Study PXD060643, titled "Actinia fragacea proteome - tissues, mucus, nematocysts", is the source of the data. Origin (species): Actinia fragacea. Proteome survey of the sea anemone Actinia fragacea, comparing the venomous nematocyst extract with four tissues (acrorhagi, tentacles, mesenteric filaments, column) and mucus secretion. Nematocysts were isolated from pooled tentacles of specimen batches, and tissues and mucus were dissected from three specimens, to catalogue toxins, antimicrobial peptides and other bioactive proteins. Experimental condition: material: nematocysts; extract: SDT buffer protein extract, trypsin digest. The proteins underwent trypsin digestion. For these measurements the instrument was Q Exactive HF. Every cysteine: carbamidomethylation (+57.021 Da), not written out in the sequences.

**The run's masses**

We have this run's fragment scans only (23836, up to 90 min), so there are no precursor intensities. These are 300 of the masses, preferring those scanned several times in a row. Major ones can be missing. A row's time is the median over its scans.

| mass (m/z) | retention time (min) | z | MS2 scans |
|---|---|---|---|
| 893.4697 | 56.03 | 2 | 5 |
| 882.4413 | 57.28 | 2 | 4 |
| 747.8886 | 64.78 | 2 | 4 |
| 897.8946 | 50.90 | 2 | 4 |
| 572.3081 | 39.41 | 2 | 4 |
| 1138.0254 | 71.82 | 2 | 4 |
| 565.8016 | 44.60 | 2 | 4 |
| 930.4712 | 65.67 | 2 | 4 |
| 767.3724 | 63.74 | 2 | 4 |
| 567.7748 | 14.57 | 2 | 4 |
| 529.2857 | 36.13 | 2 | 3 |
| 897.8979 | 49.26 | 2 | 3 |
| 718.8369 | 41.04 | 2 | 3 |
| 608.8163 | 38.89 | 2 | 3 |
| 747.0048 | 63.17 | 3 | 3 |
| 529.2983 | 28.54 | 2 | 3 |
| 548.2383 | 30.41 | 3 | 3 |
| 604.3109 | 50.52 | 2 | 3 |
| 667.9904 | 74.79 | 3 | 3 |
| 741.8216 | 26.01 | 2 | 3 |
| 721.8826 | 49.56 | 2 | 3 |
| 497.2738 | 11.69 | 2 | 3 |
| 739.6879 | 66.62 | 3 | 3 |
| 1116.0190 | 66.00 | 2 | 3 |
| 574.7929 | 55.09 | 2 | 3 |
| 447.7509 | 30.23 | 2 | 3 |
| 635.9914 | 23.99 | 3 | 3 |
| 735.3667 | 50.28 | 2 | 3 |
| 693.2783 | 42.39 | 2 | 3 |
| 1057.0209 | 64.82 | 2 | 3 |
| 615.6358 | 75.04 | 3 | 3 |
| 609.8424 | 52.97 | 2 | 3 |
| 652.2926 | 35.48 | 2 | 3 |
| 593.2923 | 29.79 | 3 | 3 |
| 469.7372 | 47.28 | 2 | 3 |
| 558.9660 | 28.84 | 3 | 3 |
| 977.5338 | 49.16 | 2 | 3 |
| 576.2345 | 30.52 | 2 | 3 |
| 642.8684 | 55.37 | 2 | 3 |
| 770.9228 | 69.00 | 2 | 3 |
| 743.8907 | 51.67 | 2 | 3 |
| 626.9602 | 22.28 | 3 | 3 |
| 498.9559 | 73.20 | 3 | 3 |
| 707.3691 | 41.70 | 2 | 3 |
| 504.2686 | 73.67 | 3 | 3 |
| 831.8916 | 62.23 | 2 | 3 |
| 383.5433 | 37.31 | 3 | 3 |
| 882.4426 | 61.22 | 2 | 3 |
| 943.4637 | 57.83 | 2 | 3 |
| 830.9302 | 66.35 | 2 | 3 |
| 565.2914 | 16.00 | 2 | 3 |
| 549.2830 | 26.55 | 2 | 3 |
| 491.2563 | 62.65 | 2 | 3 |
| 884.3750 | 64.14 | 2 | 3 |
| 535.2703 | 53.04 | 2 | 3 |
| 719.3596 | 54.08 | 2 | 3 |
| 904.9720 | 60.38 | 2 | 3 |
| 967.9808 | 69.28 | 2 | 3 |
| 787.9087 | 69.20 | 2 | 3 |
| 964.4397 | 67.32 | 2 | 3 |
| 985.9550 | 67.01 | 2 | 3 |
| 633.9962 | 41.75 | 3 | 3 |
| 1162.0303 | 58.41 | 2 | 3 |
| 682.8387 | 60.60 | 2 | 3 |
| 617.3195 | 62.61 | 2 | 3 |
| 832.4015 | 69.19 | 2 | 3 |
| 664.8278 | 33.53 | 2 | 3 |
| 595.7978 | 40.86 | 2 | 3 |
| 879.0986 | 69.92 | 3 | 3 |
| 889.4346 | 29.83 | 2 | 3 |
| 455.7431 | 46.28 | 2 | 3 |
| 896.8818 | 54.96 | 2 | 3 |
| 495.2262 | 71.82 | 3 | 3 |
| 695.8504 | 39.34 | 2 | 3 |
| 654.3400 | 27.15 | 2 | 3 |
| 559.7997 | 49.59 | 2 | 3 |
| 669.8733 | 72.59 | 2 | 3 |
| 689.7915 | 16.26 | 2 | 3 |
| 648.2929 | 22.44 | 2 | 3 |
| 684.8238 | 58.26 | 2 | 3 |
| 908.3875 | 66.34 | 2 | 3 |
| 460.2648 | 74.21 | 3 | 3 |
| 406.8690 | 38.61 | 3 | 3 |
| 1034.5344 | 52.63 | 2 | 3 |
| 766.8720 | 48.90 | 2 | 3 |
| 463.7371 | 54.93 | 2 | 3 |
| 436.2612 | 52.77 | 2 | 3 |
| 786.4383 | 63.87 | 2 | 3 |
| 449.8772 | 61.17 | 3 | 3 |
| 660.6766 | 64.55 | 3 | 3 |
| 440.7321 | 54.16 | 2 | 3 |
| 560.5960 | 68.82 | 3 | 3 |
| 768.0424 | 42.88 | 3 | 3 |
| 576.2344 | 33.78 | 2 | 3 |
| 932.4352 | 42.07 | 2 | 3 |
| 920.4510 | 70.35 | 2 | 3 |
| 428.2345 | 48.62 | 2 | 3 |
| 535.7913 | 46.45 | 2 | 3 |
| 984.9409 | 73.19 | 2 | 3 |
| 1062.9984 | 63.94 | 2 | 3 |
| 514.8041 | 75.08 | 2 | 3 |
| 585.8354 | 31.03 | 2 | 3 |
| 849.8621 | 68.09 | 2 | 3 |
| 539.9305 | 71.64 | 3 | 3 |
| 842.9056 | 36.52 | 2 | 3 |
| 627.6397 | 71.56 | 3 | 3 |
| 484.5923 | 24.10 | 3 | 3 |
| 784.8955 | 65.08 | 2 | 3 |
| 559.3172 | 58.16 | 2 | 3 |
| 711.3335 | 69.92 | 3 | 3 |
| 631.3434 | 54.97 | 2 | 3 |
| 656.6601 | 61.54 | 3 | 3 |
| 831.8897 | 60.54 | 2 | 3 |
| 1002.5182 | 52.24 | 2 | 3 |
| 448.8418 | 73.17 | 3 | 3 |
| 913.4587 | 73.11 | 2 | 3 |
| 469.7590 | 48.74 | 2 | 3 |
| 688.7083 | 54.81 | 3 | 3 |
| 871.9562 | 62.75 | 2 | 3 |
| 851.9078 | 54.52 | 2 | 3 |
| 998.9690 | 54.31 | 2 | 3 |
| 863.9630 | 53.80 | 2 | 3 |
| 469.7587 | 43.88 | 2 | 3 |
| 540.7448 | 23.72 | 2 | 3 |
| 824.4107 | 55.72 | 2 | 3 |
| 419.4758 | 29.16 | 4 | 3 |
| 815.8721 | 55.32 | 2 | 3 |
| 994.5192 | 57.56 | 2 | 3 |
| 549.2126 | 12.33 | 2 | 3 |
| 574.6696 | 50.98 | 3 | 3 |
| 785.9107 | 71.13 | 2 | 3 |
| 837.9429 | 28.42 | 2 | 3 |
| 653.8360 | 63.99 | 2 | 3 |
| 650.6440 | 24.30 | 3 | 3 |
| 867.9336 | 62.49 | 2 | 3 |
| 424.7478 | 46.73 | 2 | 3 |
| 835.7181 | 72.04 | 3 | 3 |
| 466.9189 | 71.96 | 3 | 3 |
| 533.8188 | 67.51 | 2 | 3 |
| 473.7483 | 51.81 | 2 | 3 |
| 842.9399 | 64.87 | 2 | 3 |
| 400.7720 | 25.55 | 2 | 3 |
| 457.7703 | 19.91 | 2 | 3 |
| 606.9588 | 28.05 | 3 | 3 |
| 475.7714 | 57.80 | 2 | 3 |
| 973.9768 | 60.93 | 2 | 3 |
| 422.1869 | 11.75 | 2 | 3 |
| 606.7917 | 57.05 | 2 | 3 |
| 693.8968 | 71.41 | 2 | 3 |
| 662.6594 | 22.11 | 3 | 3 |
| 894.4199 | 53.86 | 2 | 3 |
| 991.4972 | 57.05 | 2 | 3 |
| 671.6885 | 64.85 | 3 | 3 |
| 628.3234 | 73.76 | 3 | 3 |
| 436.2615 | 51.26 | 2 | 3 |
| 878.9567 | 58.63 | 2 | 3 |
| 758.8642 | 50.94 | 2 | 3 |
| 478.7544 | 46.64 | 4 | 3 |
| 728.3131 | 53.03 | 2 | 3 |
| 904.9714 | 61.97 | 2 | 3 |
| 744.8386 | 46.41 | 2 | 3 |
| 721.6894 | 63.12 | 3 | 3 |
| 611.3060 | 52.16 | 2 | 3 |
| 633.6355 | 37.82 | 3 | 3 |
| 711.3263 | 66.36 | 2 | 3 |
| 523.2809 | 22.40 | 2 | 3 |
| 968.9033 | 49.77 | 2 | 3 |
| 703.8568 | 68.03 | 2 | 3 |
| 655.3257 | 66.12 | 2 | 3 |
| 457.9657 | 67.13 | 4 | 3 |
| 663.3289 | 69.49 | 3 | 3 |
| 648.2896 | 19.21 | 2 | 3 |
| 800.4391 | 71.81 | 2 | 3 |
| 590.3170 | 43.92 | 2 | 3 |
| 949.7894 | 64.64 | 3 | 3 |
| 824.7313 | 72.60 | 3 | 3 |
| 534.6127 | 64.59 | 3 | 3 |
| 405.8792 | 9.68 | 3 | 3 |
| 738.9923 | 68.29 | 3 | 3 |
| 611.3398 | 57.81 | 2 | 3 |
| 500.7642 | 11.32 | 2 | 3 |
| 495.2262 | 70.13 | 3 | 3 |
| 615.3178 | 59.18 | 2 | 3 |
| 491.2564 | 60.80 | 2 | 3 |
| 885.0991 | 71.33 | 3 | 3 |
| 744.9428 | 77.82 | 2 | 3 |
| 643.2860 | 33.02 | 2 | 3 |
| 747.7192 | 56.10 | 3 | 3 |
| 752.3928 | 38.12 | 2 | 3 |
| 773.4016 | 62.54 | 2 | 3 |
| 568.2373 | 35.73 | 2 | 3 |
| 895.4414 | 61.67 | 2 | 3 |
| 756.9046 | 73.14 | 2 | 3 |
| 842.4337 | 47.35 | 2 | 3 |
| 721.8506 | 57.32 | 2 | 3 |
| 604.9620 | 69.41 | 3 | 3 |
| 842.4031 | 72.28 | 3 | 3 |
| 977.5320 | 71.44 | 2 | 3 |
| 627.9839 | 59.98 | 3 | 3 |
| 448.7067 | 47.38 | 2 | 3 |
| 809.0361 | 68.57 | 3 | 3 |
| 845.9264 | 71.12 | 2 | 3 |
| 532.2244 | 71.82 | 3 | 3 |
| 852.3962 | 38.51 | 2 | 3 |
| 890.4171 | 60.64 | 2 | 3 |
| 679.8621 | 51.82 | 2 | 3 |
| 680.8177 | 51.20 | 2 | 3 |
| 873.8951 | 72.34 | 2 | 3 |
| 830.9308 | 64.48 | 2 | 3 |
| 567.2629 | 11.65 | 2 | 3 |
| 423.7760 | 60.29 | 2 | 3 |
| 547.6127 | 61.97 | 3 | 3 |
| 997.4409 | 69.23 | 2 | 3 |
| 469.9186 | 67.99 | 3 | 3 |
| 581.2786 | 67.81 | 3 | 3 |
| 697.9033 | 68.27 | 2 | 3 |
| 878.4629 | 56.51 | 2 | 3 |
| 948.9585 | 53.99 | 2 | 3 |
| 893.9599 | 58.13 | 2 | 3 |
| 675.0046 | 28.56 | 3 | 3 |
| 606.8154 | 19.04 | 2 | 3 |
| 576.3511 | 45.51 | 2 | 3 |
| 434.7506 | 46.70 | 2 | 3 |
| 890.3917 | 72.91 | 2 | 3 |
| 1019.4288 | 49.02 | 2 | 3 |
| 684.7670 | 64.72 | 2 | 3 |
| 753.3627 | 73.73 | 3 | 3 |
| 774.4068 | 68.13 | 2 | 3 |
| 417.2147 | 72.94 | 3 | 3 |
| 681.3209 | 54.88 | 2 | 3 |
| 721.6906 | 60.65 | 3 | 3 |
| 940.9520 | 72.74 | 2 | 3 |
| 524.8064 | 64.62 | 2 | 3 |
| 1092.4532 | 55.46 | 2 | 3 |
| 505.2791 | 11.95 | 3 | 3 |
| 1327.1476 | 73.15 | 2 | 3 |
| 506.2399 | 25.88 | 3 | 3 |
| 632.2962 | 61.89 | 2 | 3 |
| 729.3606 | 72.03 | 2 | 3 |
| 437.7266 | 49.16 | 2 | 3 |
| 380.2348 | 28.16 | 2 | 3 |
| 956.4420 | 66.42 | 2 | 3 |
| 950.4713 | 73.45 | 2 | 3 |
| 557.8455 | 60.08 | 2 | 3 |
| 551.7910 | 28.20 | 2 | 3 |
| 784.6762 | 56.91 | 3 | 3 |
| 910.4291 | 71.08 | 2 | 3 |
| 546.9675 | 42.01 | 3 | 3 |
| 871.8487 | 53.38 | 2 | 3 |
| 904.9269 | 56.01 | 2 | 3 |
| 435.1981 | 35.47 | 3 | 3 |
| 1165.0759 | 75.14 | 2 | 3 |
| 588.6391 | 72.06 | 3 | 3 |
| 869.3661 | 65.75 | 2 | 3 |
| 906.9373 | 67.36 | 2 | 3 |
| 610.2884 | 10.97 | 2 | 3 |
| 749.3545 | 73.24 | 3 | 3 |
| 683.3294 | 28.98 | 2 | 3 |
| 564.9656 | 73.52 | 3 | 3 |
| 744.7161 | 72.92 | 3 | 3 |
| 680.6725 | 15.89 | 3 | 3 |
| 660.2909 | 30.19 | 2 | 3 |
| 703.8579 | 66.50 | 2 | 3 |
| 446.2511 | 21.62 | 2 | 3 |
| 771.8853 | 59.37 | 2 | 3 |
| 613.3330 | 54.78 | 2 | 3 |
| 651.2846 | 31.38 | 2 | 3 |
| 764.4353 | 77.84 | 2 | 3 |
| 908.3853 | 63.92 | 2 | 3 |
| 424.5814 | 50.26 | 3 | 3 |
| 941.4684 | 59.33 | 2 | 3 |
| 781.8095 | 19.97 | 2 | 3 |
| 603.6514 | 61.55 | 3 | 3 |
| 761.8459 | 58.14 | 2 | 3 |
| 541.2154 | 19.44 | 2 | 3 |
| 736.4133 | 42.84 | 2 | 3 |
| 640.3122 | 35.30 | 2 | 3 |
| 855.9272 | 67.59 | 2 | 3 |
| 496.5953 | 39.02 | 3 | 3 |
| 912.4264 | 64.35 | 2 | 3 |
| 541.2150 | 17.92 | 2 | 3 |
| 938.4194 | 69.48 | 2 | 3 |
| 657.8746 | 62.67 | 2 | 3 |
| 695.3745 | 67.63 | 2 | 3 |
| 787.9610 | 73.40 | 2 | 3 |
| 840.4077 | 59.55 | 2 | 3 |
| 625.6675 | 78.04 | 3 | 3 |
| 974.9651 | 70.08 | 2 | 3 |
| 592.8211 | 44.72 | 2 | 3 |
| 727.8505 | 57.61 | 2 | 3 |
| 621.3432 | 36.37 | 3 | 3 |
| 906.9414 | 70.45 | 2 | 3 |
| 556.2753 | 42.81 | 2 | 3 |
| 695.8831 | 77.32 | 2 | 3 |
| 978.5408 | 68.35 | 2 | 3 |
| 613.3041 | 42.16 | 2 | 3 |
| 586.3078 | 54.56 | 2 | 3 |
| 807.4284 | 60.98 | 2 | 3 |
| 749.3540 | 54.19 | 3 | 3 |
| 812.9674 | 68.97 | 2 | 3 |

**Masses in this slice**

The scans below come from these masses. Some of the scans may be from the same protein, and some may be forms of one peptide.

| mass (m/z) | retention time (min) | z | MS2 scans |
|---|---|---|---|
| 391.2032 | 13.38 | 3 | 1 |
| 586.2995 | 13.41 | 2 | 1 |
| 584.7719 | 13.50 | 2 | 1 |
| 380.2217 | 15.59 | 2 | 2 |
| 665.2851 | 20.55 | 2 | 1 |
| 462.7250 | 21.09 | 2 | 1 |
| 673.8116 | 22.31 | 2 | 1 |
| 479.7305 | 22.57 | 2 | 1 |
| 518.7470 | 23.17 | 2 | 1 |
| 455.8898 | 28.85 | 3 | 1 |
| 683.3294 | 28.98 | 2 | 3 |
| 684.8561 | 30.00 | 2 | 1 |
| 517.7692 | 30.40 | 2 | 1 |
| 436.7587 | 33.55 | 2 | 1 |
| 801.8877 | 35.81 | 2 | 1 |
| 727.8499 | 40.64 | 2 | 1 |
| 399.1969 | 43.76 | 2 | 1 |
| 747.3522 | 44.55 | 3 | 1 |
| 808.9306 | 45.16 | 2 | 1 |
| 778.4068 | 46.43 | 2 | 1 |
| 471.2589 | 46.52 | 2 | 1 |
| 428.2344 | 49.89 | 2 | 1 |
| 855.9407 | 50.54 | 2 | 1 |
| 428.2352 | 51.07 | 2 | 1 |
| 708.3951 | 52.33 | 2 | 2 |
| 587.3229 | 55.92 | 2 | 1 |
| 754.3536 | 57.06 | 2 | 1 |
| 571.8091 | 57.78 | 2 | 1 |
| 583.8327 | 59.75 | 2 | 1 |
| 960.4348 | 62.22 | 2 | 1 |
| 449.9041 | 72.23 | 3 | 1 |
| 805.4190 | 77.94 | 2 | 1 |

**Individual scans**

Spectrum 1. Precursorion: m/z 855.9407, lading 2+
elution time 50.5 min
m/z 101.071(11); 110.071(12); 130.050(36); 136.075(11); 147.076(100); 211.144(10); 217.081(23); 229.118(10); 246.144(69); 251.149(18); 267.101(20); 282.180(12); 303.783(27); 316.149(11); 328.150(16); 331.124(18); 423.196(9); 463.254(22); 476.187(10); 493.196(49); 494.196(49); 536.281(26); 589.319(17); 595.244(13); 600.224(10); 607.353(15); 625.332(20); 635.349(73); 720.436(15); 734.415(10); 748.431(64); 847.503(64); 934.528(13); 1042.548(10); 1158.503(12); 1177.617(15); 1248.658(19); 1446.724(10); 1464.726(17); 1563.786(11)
Call: unknown

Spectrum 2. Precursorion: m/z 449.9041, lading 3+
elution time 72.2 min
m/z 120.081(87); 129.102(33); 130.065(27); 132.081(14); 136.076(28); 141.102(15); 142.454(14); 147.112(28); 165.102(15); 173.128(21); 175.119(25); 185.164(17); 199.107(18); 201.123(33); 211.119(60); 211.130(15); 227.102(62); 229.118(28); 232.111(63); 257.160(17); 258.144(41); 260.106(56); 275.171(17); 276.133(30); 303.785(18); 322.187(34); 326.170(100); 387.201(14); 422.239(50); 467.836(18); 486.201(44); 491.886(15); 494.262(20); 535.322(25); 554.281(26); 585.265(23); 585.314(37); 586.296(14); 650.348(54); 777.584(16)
Call: CVPEVLDIFQK
Match probability: 0.99
Protein: Actin-depolymerizing factor 3-like (LOC116290673, A0A6P8HLX2, Actinia tenebrosa)
What each peak is:
120.081 → Imm-F
129.102 → y1-H2O
147.112 → y1
232.111 → a2
257.160 → y2-H2O
258.144 → y2-NH3
260.106 → b2
275.171 → y2
326.170 → int(VPE)
422.239 → y3
486.201 → b4
535.322 → y4
554.281 → int(PEVLD)
585.265 → b5
650.348 → y5

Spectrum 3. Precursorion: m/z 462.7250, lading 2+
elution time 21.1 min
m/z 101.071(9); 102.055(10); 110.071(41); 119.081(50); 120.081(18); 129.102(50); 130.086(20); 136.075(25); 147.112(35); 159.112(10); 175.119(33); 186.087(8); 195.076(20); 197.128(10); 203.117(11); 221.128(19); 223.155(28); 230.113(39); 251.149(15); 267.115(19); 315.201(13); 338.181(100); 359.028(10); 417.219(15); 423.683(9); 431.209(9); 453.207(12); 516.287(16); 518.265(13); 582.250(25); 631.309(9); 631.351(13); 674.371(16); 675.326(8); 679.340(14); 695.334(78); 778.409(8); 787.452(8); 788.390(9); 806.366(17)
Call: TQLEDYR
Match probability: 0.99
Protein: Major antigen-like (LOC116302482, A0A6P8ILJ0, Actinia tenebrosa)
What each peak is:
101.071 → Imm-Q
102.055 → Imm-E
136.075 → Imm-Y
175.119 → y1
230.113 → b2
315.201 → a3
338.181 → y2
453.207 → y3
582.250 → y4
695.334 → y5
806.366 → y6-NH3
Probable co-eluting peptide: HILEDAVK/2 at m/z 462.76, with y1 147.112, b2 251.149, y6 674.371, b6 679.340, b7 778.409, y7 787.452

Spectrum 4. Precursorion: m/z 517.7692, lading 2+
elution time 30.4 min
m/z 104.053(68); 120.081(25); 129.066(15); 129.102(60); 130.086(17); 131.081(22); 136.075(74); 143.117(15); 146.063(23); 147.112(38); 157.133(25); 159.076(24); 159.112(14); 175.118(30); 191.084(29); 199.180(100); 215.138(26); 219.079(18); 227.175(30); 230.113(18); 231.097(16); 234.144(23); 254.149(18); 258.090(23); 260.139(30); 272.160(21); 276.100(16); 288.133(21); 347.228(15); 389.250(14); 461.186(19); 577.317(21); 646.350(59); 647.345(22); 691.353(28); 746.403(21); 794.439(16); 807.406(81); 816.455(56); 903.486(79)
Call: MSGLQETIR
Match probability: 0.99
Protein: Major antigen-like (LOC116302482, A0A6P8ILJ0, Actinia tenebrosa)
What each peak is:
104.053 → Imm-M
175.118 → y1
191.084 → a2
219.079 → b2
258.090 → b3-H2O
276.100 → b3
389.250 → y3
646.350 → y5
816.455 → y7
903.486 → y8

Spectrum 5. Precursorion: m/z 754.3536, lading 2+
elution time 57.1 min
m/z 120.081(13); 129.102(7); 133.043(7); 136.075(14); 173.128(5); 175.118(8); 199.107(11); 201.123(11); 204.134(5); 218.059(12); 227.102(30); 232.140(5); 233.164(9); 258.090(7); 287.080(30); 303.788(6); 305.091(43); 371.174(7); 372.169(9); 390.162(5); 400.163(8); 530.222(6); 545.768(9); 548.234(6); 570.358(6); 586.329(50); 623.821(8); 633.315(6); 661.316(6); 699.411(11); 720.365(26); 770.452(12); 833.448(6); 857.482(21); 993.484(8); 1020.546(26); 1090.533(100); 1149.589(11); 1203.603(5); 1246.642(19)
Call: CGSLPCLPYVEGR
Match probability: 0.99
Protein: Short-chain collagen C4-like (LOC116307952, A0A6P8J2E4, Actinia tenebrosa)
What each peak is:
133.043 → a1
136.075 → Imm-Y
173.128 → int(SL-CO)
175.118 → y1
201.123 → int(SL)
218.059 → b2
232.140 → y2
258.090 → int(PC)
287.080 → b3-H2O
305.091 → b3
371.174 → int(LPC)
400.163 → b4-H2O
545.768 → y9++
720.365 → y6
833.448 → y7
993.484 → y8
1090.533 → y9
Probable co-eluting peptide: LFPEYSAIPVQSR/2 at m/z 753.90, with y5 586.329, y6 699.411, y7 770.452, y8 857.482, y9 1020.546, y10 1149.589, y11 1246.642

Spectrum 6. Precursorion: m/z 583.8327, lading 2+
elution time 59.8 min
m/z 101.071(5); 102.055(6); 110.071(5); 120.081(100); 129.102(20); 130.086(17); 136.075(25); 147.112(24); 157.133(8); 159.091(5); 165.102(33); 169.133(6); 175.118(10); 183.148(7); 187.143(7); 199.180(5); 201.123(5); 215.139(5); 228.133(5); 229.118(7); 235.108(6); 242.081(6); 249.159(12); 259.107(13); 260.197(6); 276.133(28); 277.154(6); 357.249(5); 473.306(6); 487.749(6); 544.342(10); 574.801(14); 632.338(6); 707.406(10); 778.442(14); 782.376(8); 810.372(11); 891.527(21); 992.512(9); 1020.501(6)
Call: FQLAYANVLK
Match probability: 0.99
Protein: Signal recognition particle 14 kDa protein (LOC116295766, A0A6P8HVY9, Actinia tenebrosa)
What each peak is:
101.071 → Imm-Q
120.081 → Imm-F
129.102 → y1-H2O
130.086 → y1-NH3
136.075 → Imm-Y
147.112 → y1
235.108 → int(AY)
259.107 → b2-NH3
260.197 → y2
276.133 → b2
473.306 → y4
544.342 → y5
707.406 → y6
778.442 → y7
891.527 → y8

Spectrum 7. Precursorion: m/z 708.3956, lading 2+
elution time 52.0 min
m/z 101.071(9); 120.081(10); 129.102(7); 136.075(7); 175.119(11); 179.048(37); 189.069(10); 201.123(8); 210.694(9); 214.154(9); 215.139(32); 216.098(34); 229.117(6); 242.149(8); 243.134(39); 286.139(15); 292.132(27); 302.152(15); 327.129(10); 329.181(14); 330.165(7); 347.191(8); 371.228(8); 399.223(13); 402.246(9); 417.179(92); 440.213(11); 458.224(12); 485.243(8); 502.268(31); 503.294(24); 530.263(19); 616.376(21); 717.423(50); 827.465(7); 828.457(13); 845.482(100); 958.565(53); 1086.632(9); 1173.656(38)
Call: LESQIQTLTNLR
Match probability: 0.99
Protein: Major antigen-like (LOC116302482, A0A6P8ILJ0, Actinia tenebrosa)
What each peak is:
101.071 → Imm-Q
175.119 → y1
214.154 → int(QI-CO)
215.139 → a2
216.098 → int(SQ)
242.149 → int(QI)
243.134 → b2
329.181 → int(SQI)
330.165 → b3
402.246 → y3
440.213 → b4-H2O
458.224 → b4
503.294 → y4
616.376 → y5
717.423 → y6
827.465 → y7-H2O
828.457 → y7-NH3
845.482 → y7
958.565 → y8
1086.632 → y9
1173.656 → y10

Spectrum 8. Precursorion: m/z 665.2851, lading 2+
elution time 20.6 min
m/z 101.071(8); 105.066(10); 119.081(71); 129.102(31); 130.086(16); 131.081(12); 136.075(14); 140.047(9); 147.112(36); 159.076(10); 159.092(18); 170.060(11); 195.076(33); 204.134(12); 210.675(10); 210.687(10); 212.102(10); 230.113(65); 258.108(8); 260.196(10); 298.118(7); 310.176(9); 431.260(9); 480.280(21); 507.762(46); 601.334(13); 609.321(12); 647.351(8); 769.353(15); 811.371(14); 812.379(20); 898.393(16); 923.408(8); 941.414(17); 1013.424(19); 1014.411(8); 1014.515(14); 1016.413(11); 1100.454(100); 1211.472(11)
Call: TQSDECEGYIK
Match probability: 0.99
Protein: Major antigen-like (LOC116302482, A0A6P8ILJ0, Actinia tenebrosa)
What each peak is:
101.071 → Imm-Q
129.102 → y1-H2O
130.086 → y1-NH3
136.075 → Imm-Y
147.112 → y1
212.102 → b2-H2O
230.113 → b2
260.196 → y2
480.280 → y4
609.321 → y5
769.353 → y6
898.393 → y7
1013.424 → y8
1100.454 → y9

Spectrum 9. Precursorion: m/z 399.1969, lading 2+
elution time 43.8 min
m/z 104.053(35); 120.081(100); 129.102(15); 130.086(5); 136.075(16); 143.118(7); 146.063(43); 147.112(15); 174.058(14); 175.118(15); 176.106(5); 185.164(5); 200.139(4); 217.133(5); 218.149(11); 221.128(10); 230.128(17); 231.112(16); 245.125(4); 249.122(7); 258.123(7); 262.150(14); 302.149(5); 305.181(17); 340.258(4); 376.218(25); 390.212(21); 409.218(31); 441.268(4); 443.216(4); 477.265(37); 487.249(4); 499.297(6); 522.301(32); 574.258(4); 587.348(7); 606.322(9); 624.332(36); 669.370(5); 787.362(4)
Call: [Acetyl]-MFTASAK
Match probability: 0.99
Protein: 40S ribosomal protein S7 (LOC116296372, A0A6P8HXZ5, Actinia tenebrosa)
What each peak is:
104.053 → Imm-M
120.081 → Imm-F
129.102 → y1-H2O
130.086 → y1-NH3
146.063 → a1
147.112 → y1
174.058 → b1
200.139 → y2-H2O
218.149 → y2
221.128 → int(FT-CO)
230.128 → y5-H2O++
231.112 → int(FT-H2O)
249.122 → int(FT)
305.181 → y3
376.218 → y4
477.265 → y5
606.322 → y6-H2O
624.332 → y6

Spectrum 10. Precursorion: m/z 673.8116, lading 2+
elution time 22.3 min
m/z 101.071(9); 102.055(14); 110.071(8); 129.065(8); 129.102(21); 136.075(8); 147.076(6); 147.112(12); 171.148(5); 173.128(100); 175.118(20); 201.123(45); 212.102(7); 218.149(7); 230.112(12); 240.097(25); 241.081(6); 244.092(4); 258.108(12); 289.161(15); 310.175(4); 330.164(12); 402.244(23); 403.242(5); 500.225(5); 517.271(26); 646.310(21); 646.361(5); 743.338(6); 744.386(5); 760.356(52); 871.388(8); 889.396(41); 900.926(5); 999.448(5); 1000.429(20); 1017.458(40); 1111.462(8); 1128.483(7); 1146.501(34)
Call: SLEQENEDLNR
Match probability: 0.99
Protein: Major antigen-like (LOC116302482, A0A6P8ILJ0, Actinia tenebrosa)
What each peak is:
101.071 → Imm-Q
102.055 → Imm-E
173.128 → a2
175.118 → y1
201.123 → b2
230.112 → int(EQ-CO)
240.097 → int(EQ-H2O)
244.092 → int(EN)
258.108 → int(EQ)
289.161 → y2
330.164 → b3
402.244 → y3
500.225 → y8-H2O++
517.271 → y4
646.310 → y5
760.356 → y6
871.388 → y7-H2O
889.396 → y7
999.448 → y8-H2O
1000.429 → y8-NH3
1017.458 → y8
1128.483 → y9-H2O
1146.501 → y9

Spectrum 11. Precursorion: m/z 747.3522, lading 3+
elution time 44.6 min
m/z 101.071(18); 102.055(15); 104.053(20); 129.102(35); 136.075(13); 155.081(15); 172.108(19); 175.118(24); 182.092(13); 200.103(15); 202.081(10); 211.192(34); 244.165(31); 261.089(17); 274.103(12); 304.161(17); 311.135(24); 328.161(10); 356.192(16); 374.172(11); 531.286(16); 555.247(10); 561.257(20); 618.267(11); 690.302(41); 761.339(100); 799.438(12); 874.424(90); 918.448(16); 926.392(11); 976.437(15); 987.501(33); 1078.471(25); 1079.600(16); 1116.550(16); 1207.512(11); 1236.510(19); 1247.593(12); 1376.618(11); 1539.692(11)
Call: QAQASSKYEMEILAEQEER
Match probability: 0.99
Protein: EF-hand domain-containing protein D2-like (LOC116296524, A0A6P8HVH6, Actinia tenebrosa)
What each peak is:
101.071 → a1
102.055 → Imm-E
104.053 → Imm-M
136.075 → Imm-Y
172.108 → a2
175.118 → y1
182.092 → b2-H2O
200.103 → b2
261.089 → int(EM)
304.161 → y2
311.135 → b3-NH3
328.161 → b3
374.172 → int(MEI)
555.247 → b6-H2O
561.257 → y4
618.267 → b11-H2O++
690.302 → y5
761.339 → y6
874.424 → y7
976.437 → b9-NH3
987.501 → y8
1116.550 → y9
1236.510 → b11-NH3
1247.593 → y10
1539.692 → y12

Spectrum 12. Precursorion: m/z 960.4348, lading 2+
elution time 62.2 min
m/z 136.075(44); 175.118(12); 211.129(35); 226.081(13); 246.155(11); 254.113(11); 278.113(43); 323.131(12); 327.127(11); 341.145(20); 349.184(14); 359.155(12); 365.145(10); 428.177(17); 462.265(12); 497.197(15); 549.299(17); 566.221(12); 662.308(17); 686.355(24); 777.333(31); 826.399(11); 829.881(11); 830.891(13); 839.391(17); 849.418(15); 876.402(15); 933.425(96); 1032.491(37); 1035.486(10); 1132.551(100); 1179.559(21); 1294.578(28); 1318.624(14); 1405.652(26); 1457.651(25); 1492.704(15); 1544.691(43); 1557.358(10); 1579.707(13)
Call: [Acetyl]-SNPSSSWPWYHSSLSR
Match probability: 0.99
Protein: Crk-like protein isoform X1 (LOC116308624, A0A6P8J5J2, Actinia tenebrosa)
What each peak is:
136.075 → Imm-Y
175.118 → y1
226.081 → b2-H2O
323.131 → b3-H2O
341.145 → b3
359.155 → int(PSSS)
428.177 → b4
462.265 → y4
497.197 → b5-H2O
549.299 → y5
686.355 → y6
849.418 → y7
1035.486 → y8
1132.551 → y9
1318.624 → y10
1405.652 → y11
1492.704 → y12
1579.707 → y13

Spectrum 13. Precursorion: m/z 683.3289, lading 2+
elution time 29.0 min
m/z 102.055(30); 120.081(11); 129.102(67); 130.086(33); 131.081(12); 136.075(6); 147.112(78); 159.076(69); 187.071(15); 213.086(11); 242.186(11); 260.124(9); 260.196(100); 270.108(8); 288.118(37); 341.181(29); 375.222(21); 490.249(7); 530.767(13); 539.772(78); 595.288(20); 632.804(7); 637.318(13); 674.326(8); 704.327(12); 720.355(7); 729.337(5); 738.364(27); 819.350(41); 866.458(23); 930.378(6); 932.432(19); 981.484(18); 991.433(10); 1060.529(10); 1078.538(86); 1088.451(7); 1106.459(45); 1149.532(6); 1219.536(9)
Call: TGEPDKTFDDLK
Match probability: 0.99
Protein: Actin-depolymerizing factor 3-like (LOC116290673, A0A6P8HLX2, Actinia tenebrosa)
What each peak is:
102.055 → Imm-E
120.081 → Imm-F
129.102 → y1-H2O
130.086 → y1-NH3
131.081 → a2
147.112 → y1
159.076 → b2
187.071 → int(GE)
213.086 → int(PD)
242.186 → y2-H2O
260.124 → a3
260.196 → y2
270.108 → b3-H2O
288.118 → b3
341.181 → int(PDK)
375.222 → y3
490.249 → y4
530.767 → y9-H2O++
539.772 → y9++
595.288 → y10-H2O++
632.804 → y11++
637.318 → y5
674.326 → precursor-H2O++
704.327 → int(PDKTFD)
720.355 → y6-H2O
729.337 → b7
738.364 → y6
866.458 → y7
981.484 → y8
991.433 → b9
1060.529 → y9-H2O
1078.538 → y9
1088.451 → b10-H2O
1106.459 → b10
1219.536 → b11

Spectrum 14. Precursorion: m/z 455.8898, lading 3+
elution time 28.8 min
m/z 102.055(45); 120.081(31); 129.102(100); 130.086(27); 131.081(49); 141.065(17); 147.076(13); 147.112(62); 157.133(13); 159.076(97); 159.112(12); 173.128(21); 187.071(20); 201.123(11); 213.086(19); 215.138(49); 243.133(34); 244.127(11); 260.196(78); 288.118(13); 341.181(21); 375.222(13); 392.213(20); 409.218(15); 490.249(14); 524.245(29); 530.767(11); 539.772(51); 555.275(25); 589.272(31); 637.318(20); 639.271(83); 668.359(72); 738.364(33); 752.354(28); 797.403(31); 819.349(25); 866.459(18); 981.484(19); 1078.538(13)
Same neutral mass as scan 13, at another charge and at about the same time. Recurring here: that scan's y3, y4, y5, y6, y7, y8, y9 and y9++.
Call: TGEPDKTFDDLK
Match probability: 0.99
Protein: Actin-depolymerizing factor 3-like (LOC116290673, A0A6P8HLX2, Actinia tenebrosa)
What each peak is:
102.055 → Imm-E
120.081 → Imm-F
129.102 → y1-H2O
130.086 → y1-NH3
131.081 → a2
141.065 → b2-H2O
147.112 → y1
159.076 → b2
187.071 → int(GE)
213.086 → int(PD)
244.127 → int(DK)
260.196 → y2
288.118 → b3
341.181 → int(PDK)
375.222 → y3
490.249 → y4
530.767 → y9-H2O++
539.772 → y9++
637.318 → y5
738.364 → y6
866.459 → y7
981.484 → y8
1078.538 → y9

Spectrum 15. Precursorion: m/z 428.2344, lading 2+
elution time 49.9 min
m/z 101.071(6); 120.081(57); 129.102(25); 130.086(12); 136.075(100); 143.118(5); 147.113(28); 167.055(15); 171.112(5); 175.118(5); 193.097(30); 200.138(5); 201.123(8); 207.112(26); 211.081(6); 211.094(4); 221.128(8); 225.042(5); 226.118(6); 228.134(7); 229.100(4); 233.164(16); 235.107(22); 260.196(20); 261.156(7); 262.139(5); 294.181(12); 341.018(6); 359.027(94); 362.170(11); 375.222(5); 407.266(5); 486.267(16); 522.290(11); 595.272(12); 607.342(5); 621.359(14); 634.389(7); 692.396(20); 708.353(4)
Call: YAVFDLK
Match probability: 0.99
Protein: Actin-depolymerizing factor 3-like (LOC116290673, A0A6P8HLX2, Actinia tenebrosa)
What each peak is:
120.081 → Imm-F
129.102 → y1-H2O
130.086 → y1-NH3
136.075 → Imm-Y
143.118 → int(AV-CO)
147.113 → y1
171.112 → int(AV)
207.112 → a2
235.107 → b2
260.196 → y2
362.170 → int(VFD)
375.222 → y3
522.290 → y4
621.359 → y5
692.396 → y6

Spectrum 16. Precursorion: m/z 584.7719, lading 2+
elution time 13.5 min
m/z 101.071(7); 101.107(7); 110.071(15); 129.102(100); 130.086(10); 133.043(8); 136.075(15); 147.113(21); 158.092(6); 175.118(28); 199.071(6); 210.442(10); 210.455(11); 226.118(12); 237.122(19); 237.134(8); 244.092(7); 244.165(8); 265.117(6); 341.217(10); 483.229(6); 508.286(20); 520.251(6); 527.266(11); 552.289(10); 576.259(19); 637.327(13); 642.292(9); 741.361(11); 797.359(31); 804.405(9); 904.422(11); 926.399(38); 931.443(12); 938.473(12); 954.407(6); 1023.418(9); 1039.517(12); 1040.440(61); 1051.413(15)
Call: KNECEGYIR
Match probability: 0.99
Protein: Major antigen-like (LOC116302482, A0A6P8ILJ0, Actinia tenebrosa)
What each peak is:
101.107 → a1
133.043 → Imm-C(cam)
136.075 → Imm-Y
158.092 → y1-NH3
175.118 → y1
226.118 → b2-NH3
244.092 → int(NE)
508.286 → y4
576.259 → precursor-NH3++
637.327 → y5
797.359 → y6
926.399 → y7
1023.418 → y8-NH3
1040.440 → y8

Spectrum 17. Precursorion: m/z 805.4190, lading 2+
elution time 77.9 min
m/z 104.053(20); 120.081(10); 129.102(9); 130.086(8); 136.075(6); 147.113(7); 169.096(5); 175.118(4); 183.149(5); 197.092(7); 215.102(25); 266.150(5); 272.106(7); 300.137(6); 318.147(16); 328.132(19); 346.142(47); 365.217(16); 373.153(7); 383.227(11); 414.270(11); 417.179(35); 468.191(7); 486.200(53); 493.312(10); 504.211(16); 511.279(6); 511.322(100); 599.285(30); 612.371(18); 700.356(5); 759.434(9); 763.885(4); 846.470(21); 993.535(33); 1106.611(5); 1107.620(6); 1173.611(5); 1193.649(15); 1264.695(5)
Call: [Acetyl]-ATMASLFSFTPPAVK
Match probability: 0.99
Protein: Mothers against decapentaplegic homolog (LOC116288304, A0A6P8H6E8, Actinia tenebrosa)
What each peak is:
104.053 → Imm-M
120.081 → Imm-F
129.102 → y1-H2O
130.086 → y1-NH3
147.113 → y1
169.096 → int(PA)
197.092 → b2-H2O
215.102 → b2
266.150 → int(PPA)
318.147 → a3
328.132 → b3-H2O
346.142 → b3
365.217 → int(PPAV)
414.270 → y4
417.179 → b4
486.200 → b5-H2O
504.211 → b5
511.322 → y5
599.285 → b6-H2O
612.371 → y6
759.434 → y7
846.470 → y8
993.535 → y9
1106.611 → y10
1107.620 → y10 isotope
1193.649 → y11
1264.695 → y12

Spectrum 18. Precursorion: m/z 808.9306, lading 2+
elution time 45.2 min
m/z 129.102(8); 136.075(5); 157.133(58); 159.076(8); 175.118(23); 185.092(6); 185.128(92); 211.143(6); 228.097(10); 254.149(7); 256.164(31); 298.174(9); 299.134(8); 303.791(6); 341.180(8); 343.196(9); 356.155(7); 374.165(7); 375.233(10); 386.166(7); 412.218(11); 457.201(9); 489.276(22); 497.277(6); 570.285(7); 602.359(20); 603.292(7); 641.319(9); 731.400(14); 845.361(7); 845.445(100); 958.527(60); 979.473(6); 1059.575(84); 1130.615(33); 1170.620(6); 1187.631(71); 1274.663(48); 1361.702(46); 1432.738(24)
Call: ALASSGATINELNTVR
Match probability: 0.99
Protein: Glycerate kinase (LOC116304296, A0A6P8ISB3, Actinia tenebrosa)
What each peak is:
157.133 → a2
159.076 → int(AS)
175.118 → y1
185.128 → b2
256.164 → b3
343.196 → b4
375.233 → y3
412.218 → b5-H2O
489.276 → y4
602.359 → y5
641.319 → b8-H2O
731.400 → y6
845.445 → y7
958.527 → y8
1059.575 → y9
1130.615 → y10
1187.631 → y11
1274.663 → y12
1361.702 → y13
1432.738 → y14

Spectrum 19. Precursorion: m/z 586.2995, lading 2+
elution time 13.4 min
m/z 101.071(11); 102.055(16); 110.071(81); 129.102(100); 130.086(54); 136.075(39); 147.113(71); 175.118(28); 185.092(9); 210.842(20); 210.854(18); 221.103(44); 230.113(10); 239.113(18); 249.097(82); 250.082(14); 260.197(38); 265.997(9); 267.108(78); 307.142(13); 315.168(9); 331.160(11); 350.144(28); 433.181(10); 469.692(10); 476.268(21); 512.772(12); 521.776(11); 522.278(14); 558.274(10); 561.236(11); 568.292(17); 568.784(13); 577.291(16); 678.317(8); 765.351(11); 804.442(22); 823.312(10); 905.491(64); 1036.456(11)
Call: EHTTQVSELK
Match probability: 0.99
Protein: Major antigen-like (LOC116302482, A0A6P8ILJ0, Actinia tenebrosa)
What each peak is:
101.071 → Imm-Q
102.055 → a1
110.071 → Imm-H
129.102 → y1-H2O
130.086 → y1-NH3
147.113 → y1
230.113 → int(TQ)
239.113 → a2
249.097 → b2-H2O
260.197 → y2
267.108 → b2
315.168 → int(QVS)
331.160 → int(TTQ)
350.144 → b3-H2O
476.268 → y4
512.772 → y9-H2O++
521.776 → y9++
522.278 → y9++ isotope
577.291 → precursor-H2O++
678.317 → b6-H2O
765.351 → b7-H2O
804.442 → y7
905.491 → y8

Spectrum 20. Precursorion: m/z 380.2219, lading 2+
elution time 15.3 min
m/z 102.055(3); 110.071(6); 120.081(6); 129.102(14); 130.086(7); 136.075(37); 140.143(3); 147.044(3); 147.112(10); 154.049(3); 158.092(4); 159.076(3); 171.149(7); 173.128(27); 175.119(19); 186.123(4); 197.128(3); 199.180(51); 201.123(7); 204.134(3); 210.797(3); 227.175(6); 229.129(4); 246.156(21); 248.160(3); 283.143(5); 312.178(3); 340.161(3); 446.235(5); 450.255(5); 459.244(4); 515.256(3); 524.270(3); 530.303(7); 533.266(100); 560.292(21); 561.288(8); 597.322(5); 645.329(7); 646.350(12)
Call: LISAEAR
Match probability: 0.99
Protein: Major antigen-like (LOC116302482, A0A6P8ILJ0, Actinia tenebrosa)
What each peak is:
102.055 → Imm-E
158.092 → y1-NH3
159.076 → int(SA)
173.128 → int(IS-CO)
175.119 → y1
199.180 → a2
201.123 → int(IS)
227.175 → b2
229.129 → y2-NH3
246.156 → y2
446.235 → y4
515.256 → y5-H2O
533.266 → y5
646.350 → y6

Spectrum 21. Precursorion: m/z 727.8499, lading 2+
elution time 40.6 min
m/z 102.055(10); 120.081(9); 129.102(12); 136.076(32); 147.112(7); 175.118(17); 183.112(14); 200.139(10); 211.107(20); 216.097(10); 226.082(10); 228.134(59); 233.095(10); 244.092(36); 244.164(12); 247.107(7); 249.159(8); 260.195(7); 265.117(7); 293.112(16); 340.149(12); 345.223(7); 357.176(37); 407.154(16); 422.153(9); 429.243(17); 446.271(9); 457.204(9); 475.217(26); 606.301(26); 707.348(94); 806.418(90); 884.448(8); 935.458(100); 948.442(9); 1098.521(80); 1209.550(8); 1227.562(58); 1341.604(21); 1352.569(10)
Call: INEYEVTCTGLR
Match probability: 0.99
Protein: Myosin-9-like (LOC116295300, A0A6P8I228, Actinia tenebrosa)
What each peak is:
102.055 → Imm-E
136.076 → Imm-Y
175.118 → y1
200.139 → a2
211.107 → b2-NH3
216.097 → int(NE-CO)
226.082 → int(NE-H2O)
228.134 → b2
244.092 → int(NE)
265.117 → int(EY-CO)
293.112 → int(EY)
340.149 → b3-NH3
345.223 → y3
357.176 → b3
407.154 → int(NEY)
422.153 → int(EYE)
429.243 → y4-NH3
446.271 → y4
606.301 → y5
707.348 → y6
806.418 → y7
935.458 → y8
1098.521 → y9
1209.550 → y10-H2O
1227.562 → y10
1341.604 → y11

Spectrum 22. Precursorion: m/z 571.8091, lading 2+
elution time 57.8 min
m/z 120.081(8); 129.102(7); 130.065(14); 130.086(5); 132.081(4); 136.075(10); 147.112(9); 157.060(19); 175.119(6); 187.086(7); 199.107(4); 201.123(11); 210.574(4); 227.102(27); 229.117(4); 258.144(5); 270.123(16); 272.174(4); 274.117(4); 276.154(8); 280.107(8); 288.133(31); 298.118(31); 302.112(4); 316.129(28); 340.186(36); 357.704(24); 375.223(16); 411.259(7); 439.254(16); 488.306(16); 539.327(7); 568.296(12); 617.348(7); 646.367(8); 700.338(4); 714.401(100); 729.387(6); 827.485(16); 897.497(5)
Call: EWIPEIVEK
Match probability: 0.99
Protein: methylmalonate-semialdehyde dehydrogenase (CoA acylating) (LOC116297478, A0A6P8IA40, Actinia tenebrosa)
What each peak is:
129.102 → y1-H2O
130.086 → y1-NH3
147.112 → y1
199.107 → int(PE-CO)
201.123 → int(VE-CO)
227.102 → int(PE)
229.117 → int(VE)
258.144 → y2-H2O
276.154 → y2
288.133 → a2
298.118 → b2-H2O
316.129 → b2
340.186 → int(IPE)
357.704 → y6++
375.223 → y3
439.254 → int(PEIV)
488.306 → y4
568.296 → int(PEIVE)
617.348 → y5
714.401 → y6
827.485 → y7

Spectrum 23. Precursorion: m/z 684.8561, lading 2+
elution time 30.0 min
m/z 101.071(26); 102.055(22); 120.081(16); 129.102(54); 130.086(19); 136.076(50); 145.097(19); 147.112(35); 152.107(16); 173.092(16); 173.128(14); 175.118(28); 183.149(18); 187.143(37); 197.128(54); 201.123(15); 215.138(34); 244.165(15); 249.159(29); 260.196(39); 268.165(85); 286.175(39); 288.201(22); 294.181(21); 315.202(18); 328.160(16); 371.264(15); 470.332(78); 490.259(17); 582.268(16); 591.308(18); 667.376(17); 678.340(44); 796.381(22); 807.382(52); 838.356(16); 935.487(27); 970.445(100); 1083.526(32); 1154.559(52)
Call: LTALYESTTQNK
Match probability: 0.99
Protein: Major antigen-like (LOC116302482, A0A6P8ILJ0, Actinia tenebrosa)
What each peak is:
101.071 → Imm-Q
102.055 → Imm-E
129.102 → y1-H2O
130.086 → y1-NH3
136.076 → Imm-Y
145.097 → int(TA-CO)
147.112 → y1
173.092 → int(TA)
187.143 → a2
197.128 → b2-H2O
215.138 → b2
268.165 → b3-H2O
286.175 → b3
490.259 → y4
591.308 → y5
678.340 → y6
807.382 → y7
970.445 → y8
1083.526 → y9
1154.559 → y10

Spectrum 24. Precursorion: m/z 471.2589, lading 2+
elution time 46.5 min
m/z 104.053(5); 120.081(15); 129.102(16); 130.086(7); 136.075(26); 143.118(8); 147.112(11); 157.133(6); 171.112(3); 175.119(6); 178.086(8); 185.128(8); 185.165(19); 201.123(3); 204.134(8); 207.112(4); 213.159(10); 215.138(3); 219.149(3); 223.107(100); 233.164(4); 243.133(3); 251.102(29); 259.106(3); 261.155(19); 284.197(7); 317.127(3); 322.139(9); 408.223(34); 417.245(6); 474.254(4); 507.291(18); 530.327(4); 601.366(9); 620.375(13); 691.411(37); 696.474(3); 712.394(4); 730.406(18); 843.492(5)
Call: SYALVFGGK
Match probability: 0.99
Protein: Uncharacterized protein LOC116299521 (LOC116299521, A0A6P8ID89, Actinia tenebrosa)
What each peak is:
120.081 → Imm-F
129.102 → y1-H2O
130.086 → y1-NH3
136.075 → Imm-Y
147.112 → y1
157.133 → int(AL-CO)
185.128 → int(AL)
185.165 → int(LV-CO)
204.134 → y2
213.159 → int(LV)
223.107 → a2
251.102 → b2
261.155 → y3
284.197 → int(ALV)
322.139 → b3
408.223 → y4
507.291 → y5
620.375 → y6
691.411 → y7

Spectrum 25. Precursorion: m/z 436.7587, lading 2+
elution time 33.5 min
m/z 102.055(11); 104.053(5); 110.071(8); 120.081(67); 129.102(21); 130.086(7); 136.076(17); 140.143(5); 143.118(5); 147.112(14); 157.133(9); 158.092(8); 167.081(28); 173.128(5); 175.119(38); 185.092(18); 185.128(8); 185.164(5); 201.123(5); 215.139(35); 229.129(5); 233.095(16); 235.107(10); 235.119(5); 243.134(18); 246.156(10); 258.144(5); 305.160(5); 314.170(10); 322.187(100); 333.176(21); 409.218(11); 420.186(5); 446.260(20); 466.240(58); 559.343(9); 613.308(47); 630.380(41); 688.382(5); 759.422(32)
Call: IEALLGEK
Match probability: 0.99
Protein: Major antigen-like (LOC116302482, A0A6P8ILJ0, Actinia tenebrosa)
What each peak is:
102.055 → Imm-E
129.102 → y1-H2O
130.086 → y1-NH3
147.112 → y1
215.139 → a2
243.134 → b2
258.144 → y2-H2O
314.170 → b3
333.176 → y3
446.260 → y4
559.343 → y5
630.380 → y6
759.422 → y7

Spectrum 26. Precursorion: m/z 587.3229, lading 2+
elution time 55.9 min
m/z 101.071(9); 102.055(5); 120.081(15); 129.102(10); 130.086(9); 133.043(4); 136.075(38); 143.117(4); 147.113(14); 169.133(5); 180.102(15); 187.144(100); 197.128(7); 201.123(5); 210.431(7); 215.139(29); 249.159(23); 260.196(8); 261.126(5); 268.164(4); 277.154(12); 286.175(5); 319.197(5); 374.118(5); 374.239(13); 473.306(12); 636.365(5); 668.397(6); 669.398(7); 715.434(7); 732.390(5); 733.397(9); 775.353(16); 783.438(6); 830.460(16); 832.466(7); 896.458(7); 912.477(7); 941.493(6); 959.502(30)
Call: TLEDEIVNLK
Match probability: 0.99
Protein: Major antigen-like (LOC116302482, A0A6P8ILJ0, Actinia tenebrosa)
What each peak is:
102.055 → Imm-E
129.102 → y1-H2O
130.086 → y1-NH3
147.113 → y1
187.144 → a2
197.128 → b2-H2O
215.139 → b2
260.196 → y2
374.118 → int(EDE)
374.239 → y3
473.306 → y4
715.434 → y6
830.460 → y7
941.493 → y8-H2O
959.502 → y8

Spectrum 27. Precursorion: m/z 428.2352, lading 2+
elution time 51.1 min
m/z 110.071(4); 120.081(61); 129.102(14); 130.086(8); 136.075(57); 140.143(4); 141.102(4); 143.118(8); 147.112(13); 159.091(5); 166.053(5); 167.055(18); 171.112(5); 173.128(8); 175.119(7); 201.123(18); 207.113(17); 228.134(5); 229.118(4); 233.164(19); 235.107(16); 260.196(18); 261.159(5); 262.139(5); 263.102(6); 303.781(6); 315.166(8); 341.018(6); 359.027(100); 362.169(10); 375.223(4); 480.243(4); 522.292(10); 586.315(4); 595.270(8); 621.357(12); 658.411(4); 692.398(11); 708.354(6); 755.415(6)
The same precursor as scan 15. Recurring here: scan 15's b2, y1, y2, y3, y4, y5 and y6.
Call: YAVFDLK
Match probability: 0.99
Protein: Actin-depolymerizing factor 3-like (LOC116290673, A0A6P8HLX2, Actinia tenebrosa)
What each peak is:
120.081 → Imm-F
129.102 → y1-H2O
130.086 → y1-NH3
136.075 → Imm-Y
143.118 → int(AV-CO)
147.112 → y1
171.112 → int(AV)
201.123 → int(DL-CO)
207.113 → a2
229.118 → int(DL)
235.107 → b2
260.196 → y2
263.102 → int(FD)
362.169 → int(VFD)
375.223 → y3
522.292 → y4
621.357 → y5
692.398 → y6

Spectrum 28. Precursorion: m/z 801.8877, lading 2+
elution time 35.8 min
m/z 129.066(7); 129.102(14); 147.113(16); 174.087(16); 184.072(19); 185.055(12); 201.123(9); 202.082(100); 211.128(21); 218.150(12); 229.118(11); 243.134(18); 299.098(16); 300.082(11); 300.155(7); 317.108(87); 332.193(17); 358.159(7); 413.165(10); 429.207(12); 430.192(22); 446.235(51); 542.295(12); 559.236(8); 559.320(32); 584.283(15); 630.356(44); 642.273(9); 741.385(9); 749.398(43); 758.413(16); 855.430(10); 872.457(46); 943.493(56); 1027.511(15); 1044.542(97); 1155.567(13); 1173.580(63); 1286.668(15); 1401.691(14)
Call: NSDLETANQALNNAK
Match probability: 0.99
Protein: Major antigen-like (LOC116302482, A0A6P8ILJ0, Actinia tenebrosa)
What each peak is:
129.102 → y1-H2O
147.113 → y1
174.087 → a2
184.072 → b2-H2O
185.055 → b2-NH3
201.123 → y2-NH3
202.082 → b2
218.150 → y2
229.118 → int(DL)
243.134 → int(LE)
299.098 → b3-H2O
300.082 → b3-NH3
317.108 → b3
332.193 → y3
358.159 → int(DLE)
413.165 → b4-NH3
429.207 → y4-NH3
430.192 → b4
446.235 → y4
542.295 → y5-NH3
559.236 → b5
559.320 → y5
630.356 → y6
642.273 → b6-H2O
741.385 → y7-NH3
758.413 → y7
855.430 → y8-NH3
872.457 → y8
943.493 → y9
1027.511 → y10-NH3
1044.542 → y10
1155.567 → y11-H2O
1173.580 → y11
1286.668 → y12
1401.691 → y13

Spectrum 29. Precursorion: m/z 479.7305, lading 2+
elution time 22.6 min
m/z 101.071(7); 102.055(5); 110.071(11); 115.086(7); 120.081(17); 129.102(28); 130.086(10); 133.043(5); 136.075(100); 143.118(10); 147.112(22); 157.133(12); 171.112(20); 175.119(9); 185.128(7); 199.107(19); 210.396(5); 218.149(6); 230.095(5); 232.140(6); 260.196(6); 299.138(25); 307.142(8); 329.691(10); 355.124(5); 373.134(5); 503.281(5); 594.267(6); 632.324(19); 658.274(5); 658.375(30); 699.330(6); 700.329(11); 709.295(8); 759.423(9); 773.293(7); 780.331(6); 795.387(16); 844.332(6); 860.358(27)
Call: YYEDQLK
Match probability: 0.95
Protein: Major antigen-like (LOC116302482, A0A6P8ILJ0, Actinia tenebrosa)
What each peak is:
101.071 → Imm-Q
102.055 → Imm-E
129.102 → y1-H2O
130.086 → y1-NH3
136.075 → Imm-Y
147.112 → y1
260.196 → y2
299.138 → a2
355.124 → int(EDQ-H2O)
373.134 → int(EDQ)
503.281 → y4
632.324 → y5
795.387 → y6

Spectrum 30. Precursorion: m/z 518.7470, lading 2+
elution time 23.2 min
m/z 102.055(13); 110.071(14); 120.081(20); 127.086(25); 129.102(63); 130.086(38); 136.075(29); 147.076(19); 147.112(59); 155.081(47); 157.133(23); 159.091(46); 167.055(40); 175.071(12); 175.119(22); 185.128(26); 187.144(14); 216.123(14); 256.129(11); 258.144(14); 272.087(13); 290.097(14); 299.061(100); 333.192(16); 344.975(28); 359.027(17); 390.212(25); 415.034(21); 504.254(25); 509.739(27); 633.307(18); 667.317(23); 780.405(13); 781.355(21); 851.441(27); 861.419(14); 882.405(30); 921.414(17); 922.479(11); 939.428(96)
Call: no peptide assigned

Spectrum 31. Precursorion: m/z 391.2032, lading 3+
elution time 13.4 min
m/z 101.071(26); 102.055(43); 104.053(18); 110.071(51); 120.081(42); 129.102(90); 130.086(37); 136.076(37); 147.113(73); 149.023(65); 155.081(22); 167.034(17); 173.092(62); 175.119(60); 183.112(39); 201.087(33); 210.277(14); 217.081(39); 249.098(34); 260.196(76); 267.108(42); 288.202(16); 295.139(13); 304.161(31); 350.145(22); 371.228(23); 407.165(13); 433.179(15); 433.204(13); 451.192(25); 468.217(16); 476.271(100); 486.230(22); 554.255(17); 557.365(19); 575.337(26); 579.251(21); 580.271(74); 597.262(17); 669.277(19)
The same neutral mass as scan 19, at another charge and at about the same time. Recurring here: that scan's b2, y1, y2 and y4.
Call: EHTTQVSELK
Match probability: 0.99
Protein: Major antigen-like (LOC116302482, A0A6P8ILJ0, Actinia tenebrosa)
What each peak is:
101.071 → Imm-Q
102.055 → a1
110.071 → Imm-H
129.102 → y1-H2O
130.086 → y1-NH3
147.113 → y1
217.081 → int(SE)
249.098 → b2-H2O
260.196 → y2
267.108 → b2
350.145 → b3-H2O
371.228 → y3-H2O
451.192 → b4-H2O
468.217 → int(HTTQ)
476.271 → y4
575.337 → y5
579.251 → b5-H2O
597.262 → b5

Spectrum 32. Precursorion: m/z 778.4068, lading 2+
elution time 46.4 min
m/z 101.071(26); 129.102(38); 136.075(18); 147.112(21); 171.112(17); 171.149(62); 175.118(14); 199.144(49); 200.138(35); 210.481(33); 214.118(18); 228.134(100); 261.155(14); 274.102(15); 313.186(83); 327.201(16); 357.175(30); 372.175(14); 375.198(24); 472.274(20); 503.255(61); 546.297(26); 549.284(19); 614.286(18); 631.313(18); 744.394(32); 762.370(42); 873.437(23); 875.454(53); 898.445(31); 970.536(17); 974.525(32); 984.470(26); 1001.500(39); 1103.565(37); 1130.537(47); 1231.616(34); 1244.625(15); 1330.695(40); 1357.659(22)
Call: VVNLEQELQGANNK
Match probability: 0.99
Protein: Major antigen-like (LOC116302482, A0A6P8ILJ0, Actinia tenebrosa)
What each peak is:
101.071 → Imm-Q
129.102 → y1-H2O
147.112 → y1
171.149 → a2
199.144 → b2
200.138 → int(NL-CO)
214.118 → int(VN)
228.134 → int(NL)
261.155 → y2
313.186 → b3
327.201 → int(VNL)
357.175 → int(NLE)
375.198 → y3
503.255 → y5
614.286 → y6-NH3
631.313 → y6
744.394 → y7
873.437 → y8
984.470 → y9-NH3
1001.500 → y9
1130.537 → y10
1357.659 → y12

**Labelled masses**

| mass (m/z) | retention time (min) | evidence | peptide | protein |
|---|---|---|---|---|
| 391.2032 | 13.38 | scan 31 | EHTTQVSELK | Major antigen-like (A0A6P8ILJ0) |
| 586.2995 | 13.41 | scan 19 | EHTTQVSELK | Major antigen-like (A0A6P8ILJ0) |
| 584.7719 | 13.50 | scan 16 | KNECEGYIR | Major antigen-like (A0A6P8ILJ0) |
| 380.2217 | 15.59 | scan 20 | LISAEAR | Major antigen-like (A0A6P8ILJ0) |
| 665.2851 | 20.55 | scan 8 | TQSDECEGYIK | Major antigen-like (A0A6P8ILJ0) |
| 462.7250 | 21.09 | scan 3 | TQLEDYR | Major antigen-like (A0A6P8ILJ0) |
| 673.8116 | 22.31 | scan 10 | SLEQENEDLNR | Major antigen-like (A0A6P8ILJ0) |
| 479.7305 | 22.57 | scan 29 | YYEDQLK | Major antigen-like (A0A6P8ILJ0) |
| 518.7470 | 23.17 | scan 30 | no label | - |
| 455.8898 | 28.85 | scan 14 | TGEPDKTFDDLK | Actin-depolymerizing factor 3-like (A0A6P8HLX2) |
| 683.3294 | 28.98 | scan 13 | TGEPDKTFDDLK | Actin-depolymerizing factor 3-like (A0A6P8HLX2) |
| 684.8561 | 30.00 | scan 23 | LTALYESTTQNK | Major antigen-like (A0A6P8ILJ0) |
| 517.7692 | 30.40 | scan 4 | MSGLQETIR | Major antigen-like (A0A6P8ILJ0) |
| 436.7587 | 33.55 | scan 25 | IEALLGEK | Major antigen-like (A0A6P8ILJ0) |
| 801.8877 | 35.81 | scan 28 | NSDLETANQALNNAK | Major antigen-like (A0A6P8ILJ0) |
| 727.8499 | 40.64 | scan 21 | INEYEVTCTGLR | Myosin-9-like (A0A6P8I228) |
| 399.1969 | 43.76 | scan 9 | [Acetyl]-MFTASAK | 40S ribosomal protein S7 (A0A6P8HXZ5) |
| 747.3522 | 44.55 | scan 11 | QAQASSKYEMEILAEQEER | EF-hand domain-containing protein D2-like (A0A6P8HVH6) |
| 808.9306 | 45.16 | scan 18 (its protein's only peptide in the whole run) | ALASSGATINELNTVR | Glycerate kinase (A0A6P8ISB3) (rests on one peptide) |
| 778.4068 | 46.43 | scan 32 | VVNLEQELQGANNK | Major antigen-like (A0A6P8ILJ0) |
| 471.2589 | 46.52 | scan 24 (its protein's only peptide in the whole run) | SYALVFGGK | Uncharacterized protein LOC116299521 (A0A6P8ID89) (rests on one peptide) |
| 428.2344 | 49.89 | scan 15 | YAVFDLK | Actin-depolymerizing factor 3-like (A0A6P8HLX2) |
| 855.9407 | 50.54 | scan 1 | no label | - |
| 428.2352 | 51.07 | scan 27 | YAVFDLK | Actin-depolymerizing factor 3-like (A0A6P8HLX2) |
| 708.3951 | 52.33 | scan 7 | LESQIQTLTNLR | Major antigen-like (A0A6P8ILJ0) |
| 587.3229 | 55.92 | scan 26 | TLEDEIVNLK | Major antigen-like (A0A6P8ILJ0) |
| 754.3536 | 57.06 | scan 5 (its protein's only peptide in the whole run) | CGSLPCLPYVEGR | Short-chain collagen C4-like (A0A6P8J2E4) (rests on one peptide) |
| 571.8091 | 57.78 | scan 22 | EWIPEIVEK | methylmalonate-semialdehyde dehydrogenase (CoA acylating) (A0A6P8IA40) |
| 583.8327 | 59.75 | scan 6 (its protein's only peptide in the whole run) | FQLAYANVLK | Signal recognition particle 14 kDa protein (A0A6P8HVY9) (rests on one peptide) |
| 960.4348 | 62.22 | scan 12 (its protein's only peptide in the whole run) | [Acetyl]-SNPSSSWPWYHSSLSR | Crk-like protein isoform X1 (A0A6P8J5J2) (rests on one peptide) |
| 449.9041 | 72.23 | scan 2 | CVPEVLDIFQK | Actin-depolymerizing factor 3-like (A0A6P8HLX2) |
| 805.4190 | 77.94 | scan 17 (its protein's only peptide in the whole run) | [Acetyl]-ATMASLFSFTPPAVK | Mothers against decapentaplegic homolog (A0A6P8H6E8) (rests on one peptide) |

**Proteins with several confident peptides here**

- Scans 2, 13, 14, 15 and 27: 3 peptides of Actin-depolymerizing factor 3-like (LOC116290673, A0A6P8HLX2, Actinia tenebrosa). These scans cover residues 8-18, 44-55 and 65-71 of its 144 residues.
- Scans 3, 4, 7, 8, 10, 16, 19, 20, 23, 25, 26, 28, 29, 31 and 32: 14 peptides of Major antigen-like (LOC116302482, A0A6P8ILJ0, Actinia tenebrosa). These scans cover residues 490-498, 521-532, 801-812, 917-923, 1793-1803, 1884-1893, 2015-2022, 2144-2157, 2214-2228, 2290-2296, 2684-2690, 2815-2824, 3091-3099 and 3381-3391 of its 3603 residues.